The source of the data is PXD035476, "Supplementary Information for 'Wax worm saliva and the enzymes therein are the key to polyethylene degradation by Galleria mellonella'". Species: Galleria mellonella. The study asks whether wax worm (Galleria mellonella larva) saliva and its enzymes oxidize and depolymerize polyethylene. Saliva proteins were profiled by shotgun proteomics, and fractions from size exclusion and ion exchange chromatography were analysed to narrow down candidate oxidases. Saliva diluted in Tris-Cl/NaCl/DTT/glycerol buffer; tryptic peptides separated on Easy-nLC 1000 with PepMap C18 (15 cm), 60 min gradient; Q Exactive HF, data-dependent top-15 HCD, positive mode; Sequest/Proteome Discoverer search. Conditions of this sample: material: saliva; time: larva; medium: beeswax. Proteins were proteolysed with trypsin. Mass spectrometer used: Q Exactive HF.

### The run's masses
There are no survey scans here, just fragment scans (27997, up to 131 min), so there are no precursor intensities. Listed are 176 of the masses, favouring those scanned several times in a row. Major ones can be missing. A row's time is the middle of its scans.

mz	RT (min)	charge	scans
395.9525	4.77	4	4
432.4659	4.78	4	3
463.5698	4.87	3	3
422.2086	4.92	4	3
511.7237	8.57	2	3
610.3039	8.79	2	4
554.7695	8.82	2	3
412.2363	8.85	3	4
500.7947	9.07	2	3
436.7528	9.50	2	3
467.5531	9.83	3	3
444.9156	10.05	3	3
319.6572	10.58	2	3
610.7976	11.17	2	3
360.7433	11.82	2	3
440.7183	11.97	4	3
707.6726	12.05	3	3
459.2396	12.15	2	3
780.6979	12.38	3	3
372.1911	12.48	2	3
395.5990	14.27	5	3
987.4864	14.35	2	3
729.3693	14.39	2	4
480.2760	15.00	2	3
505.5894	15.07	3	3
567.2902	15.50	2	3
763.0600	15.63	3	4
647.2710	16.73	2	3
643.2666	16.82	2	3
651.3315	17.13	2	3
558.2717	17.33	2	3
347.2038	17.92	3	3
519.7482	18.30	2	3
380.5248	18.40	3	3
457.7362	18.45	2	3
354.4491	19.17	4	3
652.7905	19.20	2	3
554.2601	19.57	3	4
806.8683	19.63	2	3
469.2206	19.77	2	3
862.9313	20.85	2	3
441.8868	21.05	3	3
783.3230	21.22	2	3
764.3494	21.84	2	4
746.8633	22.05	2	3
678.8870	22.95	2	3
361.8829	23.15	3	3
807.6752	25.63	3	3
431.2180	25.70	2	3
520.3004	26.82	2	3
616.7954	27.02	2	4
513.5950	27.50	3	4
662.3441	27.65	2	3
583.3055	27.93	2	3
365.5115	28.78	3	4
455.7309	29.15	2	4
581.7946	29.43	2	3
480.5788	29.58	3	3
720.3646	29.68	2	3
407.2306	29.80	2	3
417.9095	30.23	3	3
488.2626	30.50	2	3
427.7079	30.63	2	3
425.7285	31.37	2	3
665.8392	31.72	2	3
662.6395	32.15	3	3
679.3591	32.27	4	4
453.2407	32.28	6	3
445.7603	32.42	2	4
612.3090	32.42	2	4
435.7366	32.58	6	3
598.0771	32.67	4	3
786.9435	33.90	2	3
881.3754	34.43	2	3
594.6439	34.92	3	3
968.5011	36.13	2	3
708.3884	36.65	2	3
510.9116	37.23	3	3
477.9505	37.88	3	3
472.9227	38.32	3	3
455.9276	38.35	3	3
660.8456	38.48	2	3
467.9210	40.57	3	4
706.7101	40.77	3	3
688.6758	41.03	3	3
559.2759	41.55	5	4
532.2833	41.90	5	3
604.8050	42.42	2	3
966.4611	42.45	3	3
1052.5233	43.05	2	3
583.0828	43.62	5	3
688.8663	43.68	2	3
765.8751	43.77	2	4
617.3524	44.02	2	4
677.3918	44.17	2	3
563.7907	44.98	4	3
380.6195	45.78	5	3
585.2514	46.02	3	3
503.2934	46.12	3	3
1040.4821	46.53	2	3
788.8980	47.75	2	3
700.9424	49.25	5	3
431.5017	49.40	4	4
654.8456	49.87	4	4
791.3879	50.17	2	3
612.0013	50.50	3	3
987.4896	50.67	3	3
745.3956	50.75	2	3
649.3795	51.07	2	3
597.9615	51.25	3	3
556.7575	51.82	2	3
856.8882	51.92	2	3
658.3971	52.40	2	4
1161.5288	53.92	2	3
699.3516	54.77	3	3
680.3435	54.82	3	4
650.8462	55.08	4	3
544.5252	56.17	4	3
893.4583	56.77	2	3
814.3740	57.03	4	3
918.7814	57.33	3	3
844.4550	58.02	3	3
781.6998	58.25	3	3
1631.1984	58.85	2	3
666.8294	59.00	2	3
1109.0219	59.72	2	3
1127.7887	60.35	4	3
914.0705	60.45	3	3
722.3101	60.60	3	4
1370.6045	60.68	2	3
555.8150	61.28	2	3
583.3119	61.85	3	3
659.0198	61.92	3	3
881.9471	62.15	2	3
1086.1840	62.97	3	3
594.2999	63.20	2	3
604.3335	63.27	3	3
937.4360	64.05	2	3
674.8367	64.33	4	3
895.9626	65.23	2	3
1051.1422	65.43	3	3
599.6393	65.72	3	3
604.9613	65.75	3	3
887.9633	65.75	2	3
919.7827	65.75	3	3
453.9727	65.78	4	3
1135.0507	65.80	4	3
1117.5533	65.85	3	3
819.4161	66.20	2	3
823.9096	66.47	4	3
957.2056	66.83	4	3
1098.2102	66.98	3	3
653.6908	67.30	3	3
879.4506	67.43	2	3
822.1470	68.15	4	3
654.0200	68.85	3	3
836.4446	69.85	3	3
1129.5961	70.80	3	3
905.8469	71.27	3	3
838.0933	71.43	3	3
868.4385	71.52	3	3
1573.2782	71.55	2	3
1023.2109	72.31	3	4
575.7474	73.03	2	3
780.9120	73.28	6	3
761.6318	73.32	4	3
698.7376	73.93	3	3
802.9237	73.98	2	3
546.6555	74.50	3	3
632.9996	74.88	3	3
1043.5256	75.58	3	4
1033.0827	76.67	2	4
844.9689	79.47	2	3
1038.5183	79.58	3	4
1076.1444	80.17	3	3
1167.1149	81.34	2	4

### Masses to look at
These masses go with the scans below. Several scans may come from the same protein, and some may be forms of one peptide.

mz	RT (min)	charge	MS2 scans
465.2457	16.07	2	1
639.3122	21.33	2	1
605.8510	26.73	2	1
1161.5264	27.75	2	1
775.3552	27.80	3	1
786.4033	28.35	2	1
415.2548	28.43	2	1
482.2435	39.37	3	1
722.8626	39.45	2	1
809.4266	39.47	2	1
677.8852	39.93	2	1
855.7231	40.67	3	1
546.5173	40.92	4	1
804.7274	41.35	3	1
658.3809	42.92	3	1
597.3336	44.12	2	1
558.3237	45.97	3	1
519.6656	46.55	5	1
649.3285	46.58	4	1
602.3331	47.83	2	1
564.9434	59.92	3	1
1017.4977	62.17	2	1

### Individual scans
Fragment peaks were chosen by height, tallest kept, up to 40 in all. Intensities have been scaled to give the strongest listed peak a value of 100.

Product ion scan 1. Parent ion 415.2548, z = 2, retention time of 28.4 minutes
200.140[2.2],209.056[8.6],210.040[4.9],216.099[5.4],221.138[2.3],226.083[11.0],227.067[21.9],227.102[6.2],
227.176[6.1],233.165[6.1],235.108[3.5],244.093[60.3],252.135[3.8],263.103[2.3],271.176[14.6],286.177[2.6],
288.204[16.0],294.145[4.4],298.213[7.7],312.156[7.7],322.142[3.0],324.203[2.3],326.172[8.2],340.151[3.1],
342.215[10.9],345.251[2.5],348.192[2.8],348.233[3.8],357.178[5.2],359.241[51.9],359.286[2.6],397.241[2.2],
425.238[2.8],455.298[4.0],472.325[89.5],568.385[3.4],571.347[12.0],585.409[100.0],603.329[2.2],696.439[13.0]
Peak labels: 288.204 -> y2 +LR, 359.241 -> y3 +A, 472.325 -> y4 +L, 585.409 -> y5 +L, 244.093 -> b2 +DQ, 357.178 -> b3 +L, 271.176 -> y2-17, 342.215 -> y3-17, 455.298 -> y4-17, 568.385 -> y5-17, 696.439 -> y6-17, 226.083 -> b2-18, 227.067 -> b2-17, 340.151 -> b3-17, 216.099 -> a2, 227.176 -> internal LL, 298.213 -> internal LLA
Interpretation: DQLLALR isolated at M+1 - almost certain

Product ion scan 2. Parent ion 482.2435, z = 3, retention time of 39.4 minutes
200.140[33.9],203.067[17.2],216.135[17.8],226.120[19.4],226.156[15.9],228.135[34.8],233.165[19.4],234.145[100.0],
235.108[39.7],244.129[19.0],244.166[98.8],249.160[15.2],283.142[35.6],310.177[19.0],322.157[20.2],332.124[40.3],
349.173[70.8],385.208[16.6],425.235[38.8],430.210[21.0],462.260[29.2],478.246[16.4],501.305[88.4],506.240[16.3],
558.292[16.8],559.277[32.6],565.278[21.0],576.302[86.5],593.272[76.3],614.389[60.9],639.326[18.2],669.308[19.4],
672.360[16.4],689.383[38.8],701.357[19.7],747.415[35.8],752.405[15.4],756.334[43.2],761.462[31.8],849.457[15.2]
Peak labels: 234.145 -> y2 +SK, 349.173 -> y3 +D, 462.260 -> y4 +I, 576.302 -> y5 +N, 689.383 -> y6 +L, 244.129 -> b2 +DK, 430.210 -> b3 +W, 593.272 -> b4 +Y, 756.334 -> b5 +Y, 558.292 -> y5-18, 559.277 -> y5-17, 672.360 -> y6-17, 226.120 -> b2-18, 216.135 -> a2, 565.278 -> a4, 200.140 -> internal LN-28, 203.067 -> internal DS, 228.135 -> internal LN, 478.246 -> internal KWY
Interpretation: DKWYYLNIDSK - almost certain

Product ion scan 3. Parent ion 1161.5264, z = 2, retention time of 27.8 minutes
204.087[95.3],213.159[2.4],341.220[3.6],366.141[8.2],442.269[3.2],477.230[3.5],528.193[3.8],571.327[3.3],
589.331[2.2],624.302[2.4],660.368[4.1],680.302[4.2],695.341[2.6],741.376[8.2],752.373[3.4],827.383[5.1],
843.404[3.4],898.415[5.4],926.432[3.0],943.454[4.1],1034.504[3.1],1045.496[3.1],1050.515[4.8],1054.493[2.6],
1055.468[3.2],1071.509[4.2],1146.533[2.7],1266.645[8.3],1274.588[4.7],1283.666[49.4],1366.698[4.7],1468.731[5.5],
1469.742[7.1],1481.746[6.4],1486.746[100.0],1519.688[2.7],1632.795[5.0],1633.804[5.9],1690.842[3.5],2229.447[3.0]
Peak labels: 477.230 -> y4, 624.302 -> y5 +F, 695.341 -> y6 +A, 943.454 -> y8 +TF, 1071.509 -> y9 +Q, 213.159 -> b2 +LV, 341.220 -> b3 +Q, 442.269 -> b4 +T, 589.331 -> b5 +F, 660.368 -> b6 +A, 1050.515 -> b9 +FNE, 926.432 -> y8-17, 1054.493 -> y9-17, 571.327 -> b5-18, 204.087 -> oxonium HexNAc, 366.141 -> oxonium HexHexNAc, 528.193 -> oxonium Hex2HexNAc, 1283.666 -> Y0, 1486.746 -> Y1, 1632.795 -> Y1+Fuc, 1633.804 -> Y1+Fuc M+1
Interpretation: LVQTFAFN(+1038.38)ESK - highly likely

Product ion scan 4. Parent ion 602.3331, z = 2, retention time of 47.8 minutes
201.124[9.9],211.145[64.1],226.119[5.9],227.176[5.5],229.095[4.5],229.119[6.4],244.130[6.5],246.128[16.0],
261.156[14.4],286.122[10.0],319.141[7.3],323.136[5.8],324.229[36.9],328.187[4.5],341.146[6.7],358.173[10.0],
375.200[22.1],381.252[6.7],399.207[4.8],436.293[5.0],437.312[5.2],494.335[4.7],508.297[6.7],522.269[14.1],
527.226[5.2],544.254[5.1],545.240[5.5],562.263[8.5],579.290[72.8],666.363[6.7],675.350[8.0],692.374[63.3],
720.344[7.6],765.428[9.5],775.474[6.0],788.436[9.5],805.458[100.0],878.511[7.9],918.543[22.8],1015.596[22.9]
Peak labels: 261.156 -> y2 +NK, 375.200 -> y3 +N, 522.269 -> y4 +F, 579.290 -> y5 +G, 692.374 -> y6 +L, 805.458 -> y7 +L, 918.543 -> y8 +I, 1015.596 -> y9 +P, 508.297 -> y9^2, 286.122 -> b3 +GMP, 399.207 -> b4 +I, 244.130 -> y2-17, 358.173 -> y3-17, 562.263 -> y5-17, 675.350 -> y6-17, 788.436 -> y7-17, 211.145 -> internal PI, 227.176 -> internal IL, 229.095 -> internal NN, 319.141 -> internal GFN, 324.229 -> internal PIL, 437.312 -> internal PILL, 494.335 -> internal PILLG
Interpretation: GMPILLGFNNK - almost certain

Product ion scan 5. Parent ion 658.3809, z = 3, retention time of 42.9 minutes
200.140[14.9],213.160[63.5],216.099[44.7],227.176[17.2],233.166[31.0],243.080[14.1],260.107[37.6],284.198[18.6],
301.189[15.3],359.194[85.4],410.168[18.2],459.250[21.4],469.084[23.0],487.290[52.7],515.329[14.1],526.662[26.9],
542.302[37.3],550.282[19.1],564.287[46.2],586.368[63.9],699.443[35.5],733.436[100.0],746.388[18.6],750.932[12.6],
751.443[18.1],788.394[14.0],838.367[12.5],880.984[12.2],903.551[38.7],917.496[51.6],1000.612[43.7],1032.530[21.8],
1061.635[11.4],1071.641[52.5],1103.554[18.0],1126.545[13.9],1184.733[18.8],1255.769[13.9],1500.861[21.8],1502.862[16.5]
Peak labels: 359.194 -> y3 +PDK, 487.290 -> y4 +K, 699.443 -> y6 +LV, 1000.612 -> y9 +STI, 1071.641 -> y10 +A, 1184.733 -> y11 +L, 1255.769 -> y12 +A, 1500.861 -> y15 +SGT, 750.932 -> y15^2, 213.160 -> b2 +VI, 788.394 -> b8
Interpretation: VIMQSGTALASTILVKPDK isolated at M+1 - almost certain

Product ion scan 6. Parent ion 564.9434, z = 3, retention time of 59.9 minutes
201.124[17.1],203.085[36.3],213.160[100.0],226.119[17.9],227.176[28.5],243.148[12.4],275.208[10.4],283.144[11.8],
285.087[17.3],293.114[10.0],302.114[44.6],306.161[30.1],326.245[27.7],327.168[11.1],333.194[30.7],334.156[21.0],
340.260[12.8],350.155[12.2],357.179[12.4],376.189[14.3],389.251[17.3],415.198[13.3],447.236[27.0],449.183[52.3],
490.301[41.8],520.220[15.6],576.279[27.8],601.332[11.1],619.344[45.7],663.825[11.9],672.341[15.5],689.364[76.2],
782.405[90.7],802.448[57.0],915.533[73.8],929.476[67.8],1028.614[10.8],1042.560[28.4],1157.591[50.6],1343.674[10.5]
Peak labels: 275.208 -> y2 +KK, 389.251 -> y3 +N, 490.301 -> y4 +T, 619.344 -> y5 +E, 782.405 -> y6 +Y, 929.476 -> y7 +F, 1042.560 -> y8 +L, 1157.591 -> y9 +D, 1343.674 -> y10 +W, 672.341 -> y10^2, 203.085 -> b2 +MA, 350.155 -> b3 +F, 601.332 -> y5-18, 663.825 -> y10-17^2, 376.189 -> internal DLF, 415.198 -> internal WDL, 449.183 -> internal FWD, 520.220 -> internal AFWD
Interpretation: MAFWDLFYETNKK - almost certain
Looks chimeric with: VLLLLENWK (2+, m/z 564.35): 213.160 -> b2, 326.245 -> b3, 333.194 -> y2, 447.236 -> y3, 576.279 -> y4, 689.364 -> y5, 802.448 -> y6, 915.533 -> y7, 1028.614 -> y8

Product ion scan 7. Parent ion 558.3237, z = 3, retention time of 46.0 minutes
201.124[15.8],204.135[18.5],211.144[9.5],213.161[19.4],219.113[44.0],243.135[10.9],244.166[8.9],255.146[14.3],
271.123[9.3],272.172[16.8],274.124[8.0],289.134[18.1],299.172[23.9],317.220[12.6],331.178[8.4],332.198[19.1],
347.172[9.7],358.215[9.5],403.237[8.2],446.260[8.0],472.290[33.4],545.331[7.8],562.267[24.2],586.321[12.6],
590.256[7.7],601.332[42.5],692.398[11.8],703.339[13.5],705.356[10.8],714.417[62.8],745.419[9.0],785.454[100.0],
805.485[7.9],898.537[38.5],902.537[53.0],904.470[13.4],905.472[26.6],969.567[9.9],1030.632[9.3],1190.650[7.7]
Peak labels: 204.135 -> y2 +GK, 317.220 -> y3 +L, 446.260 -> y4 +E, 545.331 -> y5 +V, 692.398 -> y6 +F, 805.485 -> y7 +L, 902.537 -> y8 +P, 1030.632 -> y9 +K, 299.172 -> b3 +ALN, 358.215 -> internal PLF, 586.321 -> internal PLFVE
Interpretation: ALNALC(+57.02)KPLFVELGK - almost certain

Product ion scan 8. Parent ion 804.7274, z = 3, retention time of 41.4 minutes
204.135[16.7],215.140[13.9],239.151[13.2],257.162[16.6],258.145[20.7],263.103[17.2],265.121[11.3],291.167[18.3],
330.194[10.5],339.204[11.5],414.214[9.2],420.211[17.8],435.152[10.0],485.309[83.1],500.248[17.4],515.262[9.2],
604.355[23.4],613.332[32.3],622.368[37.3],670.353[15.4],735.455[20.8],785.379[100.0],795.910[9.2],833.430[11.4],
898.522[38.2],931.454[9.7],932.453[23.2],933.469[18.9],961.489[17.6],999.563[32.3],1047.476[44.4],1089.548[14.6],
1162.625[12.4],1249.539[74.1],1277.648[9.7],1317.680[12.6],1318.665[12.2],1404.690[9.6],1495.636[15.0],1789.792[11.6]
Peak labels: 485.309 -> y4, 622.368 -> y5 +H, 735.455 -> y6 +I, 898.522 -> y7 +Y, 999.563 -> y8 +T, 1162.625 -> y9 +Y, 1277.648 -> y10 +D, 500.248 -> b4, 613.332 -> b5 +I, 670.353 -> b6 +G, 785.379 -> b7 +D, 932.453 -> b8 +F, 1047.476 -> b9 +D, 1249.539 -> b11 +SD, 1789.792 -> b15, 257.162 -> y2-18, 258.145 -> y2-17, 239.151 -> b2-17, 1495.636 -> b13-18, 263.103 -> internal DF, 265.121 -> internal YT, 339.204 -> internal PIQ, 414.214 -> internal YIH, 435.152 -> internal GDFD, 515.262 -> internal TYIH
Interpretation: VRDEIGDFDSDYTYIHPIQK isolated at M+1 - almost certain

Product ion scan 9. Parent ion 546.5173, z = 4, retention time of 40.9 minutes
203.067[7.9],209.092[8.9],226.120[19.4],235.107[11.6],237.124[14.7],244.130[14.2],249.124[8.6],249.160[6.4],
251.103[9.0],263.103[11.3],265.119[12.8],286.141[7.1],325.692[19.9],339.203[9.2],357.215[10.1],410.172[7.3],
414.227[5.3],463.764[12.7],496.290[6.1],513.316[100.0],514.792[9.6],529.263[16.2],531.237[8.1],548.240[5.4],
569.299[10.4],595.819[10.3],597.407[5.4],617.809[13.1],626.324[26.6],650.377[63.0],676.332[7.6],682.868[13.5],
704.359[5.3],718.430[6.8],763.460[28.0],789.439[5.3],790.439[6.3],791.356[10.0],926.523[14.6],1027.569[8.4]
Peak labels: 513.316 -> y4, 650.377 -> y5 +H, 325.692 -> y5^2, 763.460 -> y6 +I, 926.523 -> y7 +Y, 463.764 -> y7^2, 1027.569 -> y8 +T, 595.819 -> y9^2 +Y, 244.130 -> b2 +DK, 357.215 -> b3 +I, 529.263 -> b5 +GD, 676.332 -> b6 +F, 791.356 -> b7 +D, 496.290 -> y4-17, 226.120 -> b2-18, 339.203 -> b3-18, 203.067 -> internal DS, 235.107 -> internal DF-28, 237.124 -> internal YT-28, 263.103 -> internal DF, 265.119 -> internal YT, 286.141 -> internal IGD
Interpretation: DKIGDFDSDYTYIHPIQR - almost certain

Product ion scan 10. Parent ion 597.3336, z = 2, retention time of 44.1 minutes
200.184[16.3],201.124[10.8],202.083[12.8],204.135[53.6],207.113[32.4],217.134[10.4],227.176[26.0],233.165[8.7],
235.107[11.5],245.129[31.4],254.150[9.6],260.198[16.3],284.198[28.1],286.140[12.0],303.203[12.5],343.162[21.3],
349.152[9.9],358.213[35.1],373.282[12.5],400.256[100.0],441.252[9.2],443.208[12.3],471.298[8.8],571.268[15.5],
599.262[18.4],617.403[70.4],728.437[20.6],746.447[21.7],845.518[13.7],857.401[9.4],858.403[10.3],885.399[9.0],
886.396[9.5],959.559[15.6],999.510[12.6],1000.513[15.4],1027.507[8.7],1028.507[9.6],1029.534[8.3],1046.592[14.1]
Peak labels: 260.198 -> y2 +LK, 373.282 -> y3 +I, 617.403 -> y5 +PF, 746.447 -> y6 +E, 845.518 -> y7 +V, 959.559 -> y8 +N, 1046.592 -> y9 +S, 235.107 -> b2 +FS, 349.152 -> b3 +N, 728.437 -> y6-18, 1029.534 -> b9-18, 207.113 -> a2, 343.162 -> internal NVE, 358.213 -> internal PFI, 471.298 -> internal PFIL
Interpretation: FSNVEPFILK - almost certain

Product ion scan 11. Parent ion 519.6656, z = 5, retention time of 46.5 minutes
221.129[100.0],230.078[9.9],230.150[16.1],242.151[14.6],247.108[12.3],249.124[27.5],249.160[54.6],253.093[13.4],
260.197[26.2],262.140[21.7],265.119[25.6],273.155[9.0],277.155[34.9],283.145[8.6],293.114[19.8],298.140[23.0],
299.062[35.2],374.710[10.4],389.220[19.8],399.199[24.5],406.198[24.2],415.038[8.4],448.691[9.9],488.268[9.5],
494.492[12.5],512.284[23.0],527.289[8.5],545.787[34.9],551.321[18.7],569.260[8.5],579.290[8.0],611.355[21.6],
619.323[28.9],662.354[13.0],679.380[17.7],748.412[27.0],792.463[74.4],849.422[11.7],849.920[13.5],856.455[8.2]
Peak labels: 262.140 -> y2 +DK, 399.199 -> y3 +H, 512.284 -> y4 +I, 611.355 -> y5 +V, 748.412 -> y6 +H, 374.710 -> y6^2, 545.787 -> y9^2 +DNL, 619.323 -> y10^2 +F, 849.422 -> y14^2, 277.155 -> b2 +LY, 406.198 -> b3 +E, 569.260 -> b4 +Y, 249.160 -> a2, 298.140 -> internal PAE, 849.920 -> y14^2 M+1
Interpretation: LYEYVTKPAEYFDNLHVIHDK - almost certain

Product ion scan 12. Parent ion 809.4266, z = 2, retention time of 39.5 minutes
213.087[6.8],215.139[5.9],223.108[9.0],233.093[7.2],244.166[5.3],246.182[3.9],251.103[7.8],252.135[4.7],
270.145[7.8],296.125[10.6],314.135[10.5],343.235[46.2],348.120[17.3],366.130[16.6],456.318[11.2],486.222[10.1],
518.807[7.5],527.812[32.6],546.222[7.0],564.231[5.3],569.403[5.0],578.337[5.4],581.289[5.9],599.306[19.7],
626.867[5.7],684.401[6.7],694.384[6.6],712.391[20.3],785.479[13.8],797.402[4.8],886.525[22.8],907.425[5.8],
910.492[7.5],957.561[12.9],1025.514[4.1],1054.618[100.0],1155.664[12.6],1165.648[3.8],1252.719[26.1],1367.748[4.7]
Peak labels: 246.182 -> y2 +VK, 343.235 -> y3 +P, 456.318 -> y4 +L, 569.403 -> y5 +L, 785.479 -> y7 +SE, 886.525 -> y8 +T, 957.561 -> y9 +A, 1054.618 -> y10 +P, 527.812 -> y10^2, 1155.664 -> y11 +T, 578.337 -> y11^2, 1252.719 -> y12 +P, 626.867 -> y12^2, 1367.748 -> y13 +D, 251.103 -> b2 +YS, 366.130 -> b3 +D, 564.231 -> b5 +PT, 518.807 -> y10-18^2, 233.093 -> b2-18, 348.120 -> b3-18, 546.222 -> b5-18, 223.108 -> a2, 213.087 -> internal DP, 252.135 -> internal TPA-18, 270.145 -> internal TPA, 296.125 -> internal DPT-18, 314.135 -> internal DPT, 486.222 -> internal PATSE, 599.306 -> internal PATSEL
Interpretation: YSDPTPATSELLPVK - almost certain

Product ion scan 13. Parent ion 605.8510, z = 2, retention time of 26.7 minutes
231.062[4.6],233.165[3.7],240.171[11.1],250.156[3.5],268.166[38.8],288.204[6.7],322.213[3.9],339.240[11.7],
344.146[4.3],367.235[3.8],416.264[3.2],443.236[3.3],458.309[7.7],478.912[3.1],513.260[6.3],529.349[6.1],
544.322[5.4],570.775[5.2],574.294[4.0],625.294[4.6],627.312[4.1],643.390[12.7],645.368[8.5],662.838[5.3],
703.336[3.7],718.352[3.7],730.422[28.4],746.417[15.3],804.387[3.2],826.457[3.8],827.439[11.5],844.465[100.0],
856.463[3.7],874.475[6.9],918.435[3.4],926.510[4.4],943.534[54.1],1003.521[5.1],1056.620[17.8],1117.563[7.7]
Peak labels: 288.204 -> y2 +IR, 458.309 -> y4 +GL, 529.349 -> y5 +A, 643.390 -> y6 +N, 730.422 -> y7 +S, 844.465 -> y8 +N, 943.534 -> y9 +V, 1056.620 -> y10 +L, 268.166 -> b3 +GPL, 367.235 -> b4 +V, 826.457 -> y8-18, 827.439 -> y8-17, 926.510 -> y9-17, 250.156 -> b3-18, 240.171 -> a3, 339.240 -> a4
Interpretation: GPLVNSNAGLIR - almost certain

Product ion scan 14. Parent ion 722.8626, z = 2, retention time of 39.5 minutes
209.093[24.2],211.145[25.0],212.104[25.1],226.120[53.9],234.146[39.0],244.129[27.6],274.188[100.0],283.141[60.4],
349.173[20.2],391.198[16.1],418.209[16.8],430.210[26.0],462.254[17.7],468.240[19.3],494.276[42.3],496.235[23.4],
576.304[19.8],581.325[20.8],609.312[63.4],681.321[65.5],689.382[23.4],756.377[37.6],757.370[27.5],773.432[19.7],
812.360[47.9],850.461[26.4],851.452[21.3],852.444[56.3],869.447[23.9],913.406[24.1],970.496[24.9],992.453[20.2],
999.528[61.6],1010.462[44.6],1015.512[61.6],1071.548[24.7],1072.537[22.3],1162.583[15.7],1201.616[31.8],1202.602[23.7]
Same neutral mass as scan 2, at another charge and at about the same time. Shared peaks include scan 2's b2, b3, y2, y3, y4, y5 and y6.
Peak labels: 234.146 -> y2 +SK, 349.173 -> y3 +D, 462.254 -> y4 +I, 576.304 -> y5 +N, 689.382 -> y6 +L, 852.444 -> y7 +Y, 1015.512 -> y8 +Y, 244.129 -> b2 +DK, 430.210 -> b3 +W, 226.120 -> b2-18, 391.198 -> internal YLN
Interpretation: DKWYYLNIDSK - almost certain

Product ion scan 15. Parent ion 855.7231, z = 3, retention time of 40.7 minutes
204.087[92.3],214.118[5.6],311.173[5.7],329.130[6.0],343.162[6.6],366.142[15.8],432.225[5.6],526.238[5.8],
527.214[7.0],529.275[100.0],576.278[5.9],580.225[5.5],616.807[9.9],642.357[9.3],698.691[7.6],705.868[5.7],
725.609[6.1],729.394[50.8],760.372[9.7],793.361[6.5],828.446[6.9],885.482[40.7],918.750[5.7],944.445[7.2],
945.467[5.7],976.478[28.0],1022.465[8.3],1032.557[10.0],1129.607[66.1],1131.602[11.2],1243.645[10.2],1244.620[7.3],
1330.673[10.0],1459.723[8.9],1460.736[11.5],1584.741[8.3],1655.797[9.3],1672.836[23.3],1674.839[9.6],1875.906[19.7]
Peak labels: 432.225 -> y3 +QER, 529.275 -> y4 +P, 642.357 -> y5 +I, 729.394 -> y6 +S, 828.446 -> y7 +V, 885.482 -> y8 +G, 1032.557 -> y9 +F, 1129.607 -> y10 +P, 1243.645 -> y11 +N, 1330.673 -> y12 +S, 1459.723 -> y13 +E, 214.118 -> b2 +VN, 343.162 -> b3 +E, 944.445 -> b9, 527.214 -> b5-17, 204.087 -> oxonium HexNAc, 366.142 -> oxonium HexHexNAc, 1672.836 -> Y0, 1875.906 -> Y1, 1460.736 -> y13 M+1
Interpretation: VN(+892.32)ESNPFGVSIPQER - highly likely

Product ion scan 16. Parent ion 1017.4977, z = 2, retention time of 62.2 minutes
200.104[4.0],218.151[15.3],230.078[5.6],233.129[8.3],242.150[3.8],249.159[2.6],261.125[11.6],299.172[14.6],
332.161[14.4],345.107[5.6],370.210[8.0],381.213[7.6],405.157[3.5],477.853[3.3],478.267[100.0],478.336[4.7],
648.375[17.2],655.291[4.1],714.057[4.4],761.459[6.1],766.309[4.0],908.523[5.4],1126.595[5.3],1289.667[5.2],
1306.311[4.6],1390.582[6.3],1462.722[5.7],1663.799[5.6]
Peak labels: 218.151 -> y2 +AK, 381.213 -> y3 +Y, 478.267 -> y4 +P, 648.375 -> y6 +GI, 761.459 -> y7 +L, 908.523 -> y8 +F, 1126.595 -> y10 +SM, 1289.667 -> y11 +Y, 299.172 -> b3 +GLQ, 370.210 -> b4 +A, 200.104 -> internal QA, 233.129 -> internal PY-28, 242.150 -> internal LQ, 261.125 -> internal PY, 332.161 -> internal PYA
Interpretation: GLQASDGDYSMFLGIPYAK isolated at M+1 - almost certain

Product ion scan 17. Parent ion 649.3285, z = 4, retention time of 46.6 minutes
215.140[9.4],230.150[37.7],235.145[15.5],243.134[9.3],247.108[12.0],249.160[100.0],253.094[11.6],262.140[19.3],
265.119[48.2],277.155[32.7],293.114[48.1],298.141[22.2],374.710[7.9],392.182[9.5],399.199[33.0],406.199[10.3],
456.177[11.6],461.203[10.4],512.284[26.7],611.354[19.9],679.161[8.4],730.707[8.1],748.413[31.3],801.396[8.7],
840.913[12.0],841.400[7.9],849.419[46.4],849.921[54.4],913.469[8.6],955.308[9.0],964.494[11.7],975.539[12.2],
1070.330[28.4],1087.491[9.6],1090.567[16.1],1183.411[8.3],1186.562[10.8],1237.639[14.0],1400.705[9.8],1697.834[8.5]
Same neutral mass as scan 11, in a different charge state and at about the same time. The peaks in common include scan 11's b3, y2, y3, y4, y5, y6, y6^2 and y14^2.
Peak labels: 262.140 -> y2 +DK, 399.199 -> y3 +H, 512.284 -> y4 +I, 611.354 -> y5 +V, 748.413 -> y6 +H, 374.710 -> y6^2, 975.539 -> y8 +NL, 1090.567 -> y9 +D, 1237.639 -> y10 +F, 1400.705 -> y11 +Y, 1697.834 -> y14 +PAE, 849.419 -> y14^2, 913.469 -> y15^2 +K, 277.155 -> b2 +LY, 406.199 -> b3 +E, 840.913 -> y14-17^2, 249.160 -> a2, 230.150 -> internal TK, 253.094 -> internal HD, 265.119 -> internal YE-28, 293.114 -> internal YE, 298.141 -> internal PAE, 392.182 -> internal EYV, 456.177 -> internal YEY, 461.203 -> internal PAEY, 849.921 -> y14^2 M+1
Interpretation: LYEYVTKPAEYFDNLHVIHDK - almost certain

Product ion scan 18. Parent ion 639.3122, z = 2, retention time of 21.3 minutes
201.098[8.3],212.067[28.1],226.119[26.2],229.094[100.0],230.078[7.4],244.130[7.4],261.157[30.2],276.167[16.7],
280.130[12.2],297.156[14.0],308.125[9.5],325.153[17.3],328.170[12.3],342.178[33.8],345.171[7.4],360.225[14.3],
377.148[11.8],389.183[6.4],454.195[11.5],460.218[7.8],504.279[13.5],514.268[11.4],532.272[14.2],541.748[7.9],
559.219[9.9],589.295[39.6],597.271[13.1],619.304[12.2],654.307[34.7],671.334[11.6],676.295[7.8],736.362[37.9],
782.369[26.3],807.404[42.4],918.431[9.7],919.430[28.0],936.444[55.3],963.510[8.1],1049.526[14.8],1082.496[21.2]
Peak labels: 261.157 -> y2 +NK, 360.225 -> y3 +V, 532.272 -> y5 +GD, 589.295 -> y6 +G, 736.362 -> y7 +F, 807.404 -> y8 +A, 936.444 -> y9 +E, 1049.526 -> y10 +I, 229.094 -> b2 +NN, 342.178 -> b3 +I, 244.130 -> y2-17, 514.268 -> y5-18, 918.431 -> y9-18, 212.067 -> b2-17, 325.153 -> b3-17, 454.195 -> b4-17, 201.098 -> a2, 230.078 -> internal GGD, 377.148 -> internal FGGD
Interpretation: NNIEAFGGDVNK - almost certain

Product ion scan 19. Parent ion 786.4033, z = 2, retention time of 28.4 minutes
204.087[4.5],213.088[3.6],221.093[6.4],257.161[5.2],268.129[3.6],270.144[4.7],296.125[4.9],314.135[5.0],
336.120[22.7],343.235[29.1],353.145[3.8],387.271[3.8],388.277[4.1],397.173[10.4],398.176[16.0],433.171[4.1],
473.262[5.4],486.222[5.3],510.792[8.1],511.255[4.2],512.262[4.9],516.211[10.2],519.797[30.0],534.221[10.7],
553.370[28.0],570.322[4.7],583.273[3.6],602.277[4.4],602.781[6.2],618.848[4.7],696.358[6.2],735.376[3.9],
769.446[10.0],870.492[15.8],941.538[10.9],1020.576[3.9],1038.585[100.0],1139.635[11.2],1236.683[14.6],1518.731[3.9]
Peak labels: 343.235 -> y3 +PVK, 553.370 -> y5 +PL, 769.446 -> y7 +SE, 870.492 -> y8 +T, 941.538 -> y9 +A, 1038.585 -> y10 +P, 519.797 -> y10^2, 1139.635 -> y11 +T, 570.322 -> y11^2, 1236.683 -> y12 +P, 618.848 -> y12^2, 221.093 -> b2 +YG, 336.120 -> b3 +D, 433.171 -> b4 +P, 534.221 -> b5 +T, 1020.576 -> y10-18, 510.792 -> y10-18^2, 696.358 -> y14-17^2, 516.211 -> b5-18, 213.088 -> internal DP, 270.144 -> internal TPA, 296.125 -> internal DPT-18, 314.135 -> internal DPT, 486.222 -> internal PATSE, 583.273 -> internal PATSEP
Interpretation: YGDPTPATSEPLPVK - almost certain

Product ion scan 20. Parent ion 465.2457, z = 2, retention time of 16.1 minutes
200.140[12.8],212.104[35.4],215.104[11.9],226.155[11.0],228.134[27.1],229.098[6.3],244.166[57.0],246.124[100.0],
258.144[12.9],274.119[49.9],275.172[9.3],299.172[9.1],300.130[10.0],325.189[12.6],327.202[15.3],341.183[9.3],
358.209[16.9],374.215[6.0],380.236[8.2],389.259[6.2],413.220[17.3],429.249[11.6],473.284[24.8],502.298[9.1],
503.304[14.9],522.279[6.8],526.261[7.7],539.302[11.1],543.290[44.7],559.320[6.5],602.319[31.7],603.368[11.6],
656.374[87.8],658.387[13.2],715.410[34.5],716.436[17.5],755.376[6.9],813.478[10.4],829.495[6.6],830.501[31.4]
Peak labels: 244.166 -> y2 +PK, 358.209 -> y3 +N, 429.249 -> y4 +A, 543.290 -> y5 +N, 656.374 -> y6 +I, 274.119 -> b2 +SW, 226.155 -> y2-18, 341.183 -> y3-17, 526.261 -> y5-17, 413.220 -> y7-17^2, 246.124 -> a2, 200.140 -> internal IN-28, 212.104 -> internal NP, 228.134 -> internal IN, 299.172 -> internal INA, 300.130 -> internal NAN
Interpretation: SWINANPK - highly likely

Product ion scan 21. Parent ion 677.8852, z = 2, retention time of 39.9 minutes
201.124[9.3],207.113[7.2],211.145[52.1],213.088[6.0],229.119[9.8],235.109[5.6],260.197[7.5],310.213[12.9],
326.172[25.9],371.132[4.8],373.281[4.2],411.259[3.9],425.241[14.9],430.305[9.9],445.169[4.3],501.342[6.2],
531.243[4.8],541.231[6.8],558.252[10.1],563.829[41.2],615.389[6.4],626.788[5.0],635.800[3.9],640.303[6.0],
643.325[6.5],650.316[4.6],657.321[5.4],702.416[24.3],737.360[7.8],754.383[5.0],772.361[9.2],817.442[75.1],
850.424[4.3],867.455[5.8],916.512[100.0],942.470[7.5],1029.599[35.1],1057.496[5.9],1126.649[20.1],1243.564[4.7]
Peak labels: 260.197 -> y2 +IK, 373.281 -> y3 +L, 430.305 -> y4 +G, 501.342 -> y5 +A, 615.389 -> y6 +N, 702.416 -> y7 +S, 817.442 -> y8 +D, 916.512 -> y9 +V, 1029.599 -> y10 +L, 1126.649 -> y11 +P, 563.829 -> y11^2, 229.119 -> b2 +ID, 326.172 -> b3 +P, 201.124 -> a2, 211.145 -> internal PL, 213.088 -> internal DP, 310.213 -> internal PLV, 425.241 -> internal DPLV
Interpretation: IDPLVDSNAGLIK - almost certain

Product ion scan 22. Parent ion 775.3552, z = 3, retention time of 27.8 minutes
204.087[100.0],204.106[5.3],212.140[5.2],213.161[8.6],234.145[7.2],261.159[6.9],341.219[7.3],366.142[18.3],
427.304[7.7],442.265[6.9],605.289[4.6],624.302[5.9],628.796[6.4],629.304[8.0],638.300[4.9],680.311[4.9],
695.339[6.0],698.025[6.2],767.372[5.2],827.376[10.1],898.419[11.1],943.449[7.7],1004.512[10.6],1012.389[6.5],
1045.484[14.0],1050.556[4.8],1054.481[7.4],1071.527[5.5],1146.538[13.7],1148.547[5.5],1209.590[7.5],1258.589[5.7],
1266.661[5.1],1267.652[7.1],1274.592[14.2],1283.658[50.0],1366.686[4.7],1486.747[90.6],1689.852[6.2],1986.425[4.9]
Peak labels: 234.145 -> y2 +SK, 624.302 -> y5 +FNE, 695.339 -> y6 +A, 943.449 -> y8 +TF, 1071.527 -> y9 +Q, 213.161 -> b2 +LV, 341.219 -> b3 +Q, 442.265 -> b4 +T, 1054.481 -> y9-17, 204.087 -> oxonium HexNAc, 366.142 -> oxonium HexHexNAc, 1283.658 -> Y0, 1486.747 -> Y1, 1689.852 -> Y2
Interpretation: LVQTFAFNESK, glycosylated (about 1038 Da of glycan, composition uncertain), taking the precursor as the M+2 isotope peak - highly likely

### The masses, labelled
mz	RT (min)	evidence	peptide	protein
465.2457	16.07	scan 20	SWINANPK	Bile salt-activated lipase (A0A6J1WFW1)
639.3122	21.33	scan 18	NNIEAFGGDVNK	Bile salt-activated lipase (A0A6J1WFW1)
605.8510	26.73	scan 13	GPLVNSNAGLIR	Bile salt-activated lipase (A0A6J1WFW1)
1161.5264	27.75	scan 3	LVQTFAFN(+1038.38)ESK	a variant or close relative of Bile salt-activated lipase (A0A6J1WFW1)
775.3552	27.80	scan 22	LVQTFAFNESK, glycosylated (about 1038 Da of glycan, composition uncertain), taking the precursor as the M+2 isotope peak	a variant or close relative of Bile salt-activated lipase (A0A6J1WFW1)
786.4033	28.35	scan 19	YGDPTPATSEPLPVK	Bile salt-activated lipase (A0A6J1WFW1)
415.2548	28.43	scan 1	DQLLALR isolated at M+1	Bile salt-activated lipase (A0A6J1WFW1)
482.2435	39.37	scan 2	DKWYYLNIDSK	a variant or close relative of Bile salt-activated lipase (A0A6J1WFW1)
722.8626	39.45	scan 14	DKWYYLNIDSK	a variant or close relative of Bile salt-activated lipase (A0A6J1WFW1)
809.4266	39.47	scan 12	YSDPTPATSELLPVK	a variant or close relative of Bile salt-activated lipase (A0A6J1WFW1)
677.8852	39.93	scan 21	IDPLVDSNAGLIK	a variant or close relative of Bile salt-activated lipase (A0A6J1WFW1)
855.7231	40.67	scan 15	VN(+892.32)ESNPFGVSIPQER	Bile salt-activated lipase (A0A6J1WFW1)
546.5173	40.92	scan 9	DKIGDFDSDYTYIHPIQR	a variant or close relative of Bile salt-activated lipase (A0A6J1WFW1)
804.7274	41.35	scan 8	VRDEIGDFDSDYTYIHPIQK isolated at M+1	Bile salt-activated lipase (A0A6J1WFW1)
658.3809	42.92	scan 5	VIMQSGTALASTILVKPDK isolated at M+1	Bile salt-activated lipase (A0A6J1WFW1)
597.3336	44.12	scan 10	FSNVEPFILK	Bile salt-activated lipase (A0A6J1WFW1)
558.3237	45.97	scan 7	ALNALC(+57.02)KPLFVELGK	enoyl-CoA hydratase (A0A6J1WSQ5)
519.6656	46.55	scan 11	LYEYVTKPAEYFDNLHVIHDK	Bile salt-activated lipase (A0A6J1WFW1)
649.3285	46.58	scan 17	LYEYVTKPAEYFDNLHVIHDK	Bile salt-activated lipase (A0A6J1WFW1)
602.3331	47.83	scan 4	GMPILLGFNNK	Bile salt-activated lipase (A0A6J1WFW1)
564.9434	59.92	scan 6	MAFWDLFYETNKK	Bile salt-activated lipase (A0A6J1WFW1)
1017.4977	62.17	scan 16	GLQASDGDYSMFLGIPYAK isolated at M+1	Bile salt-activated lipase (A0A6J1WFW1)

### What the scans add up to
- Scans 1, 2, 3, 4, 5, 6, 8, 9, 10, 11, 12, 13, 14, 15, 16, 17, 18, 19, 20, 21 and 22: 18 peptides of Bile salt-activated lipase (LOC113510280, A0A6J1WFW1) or of its close relatives.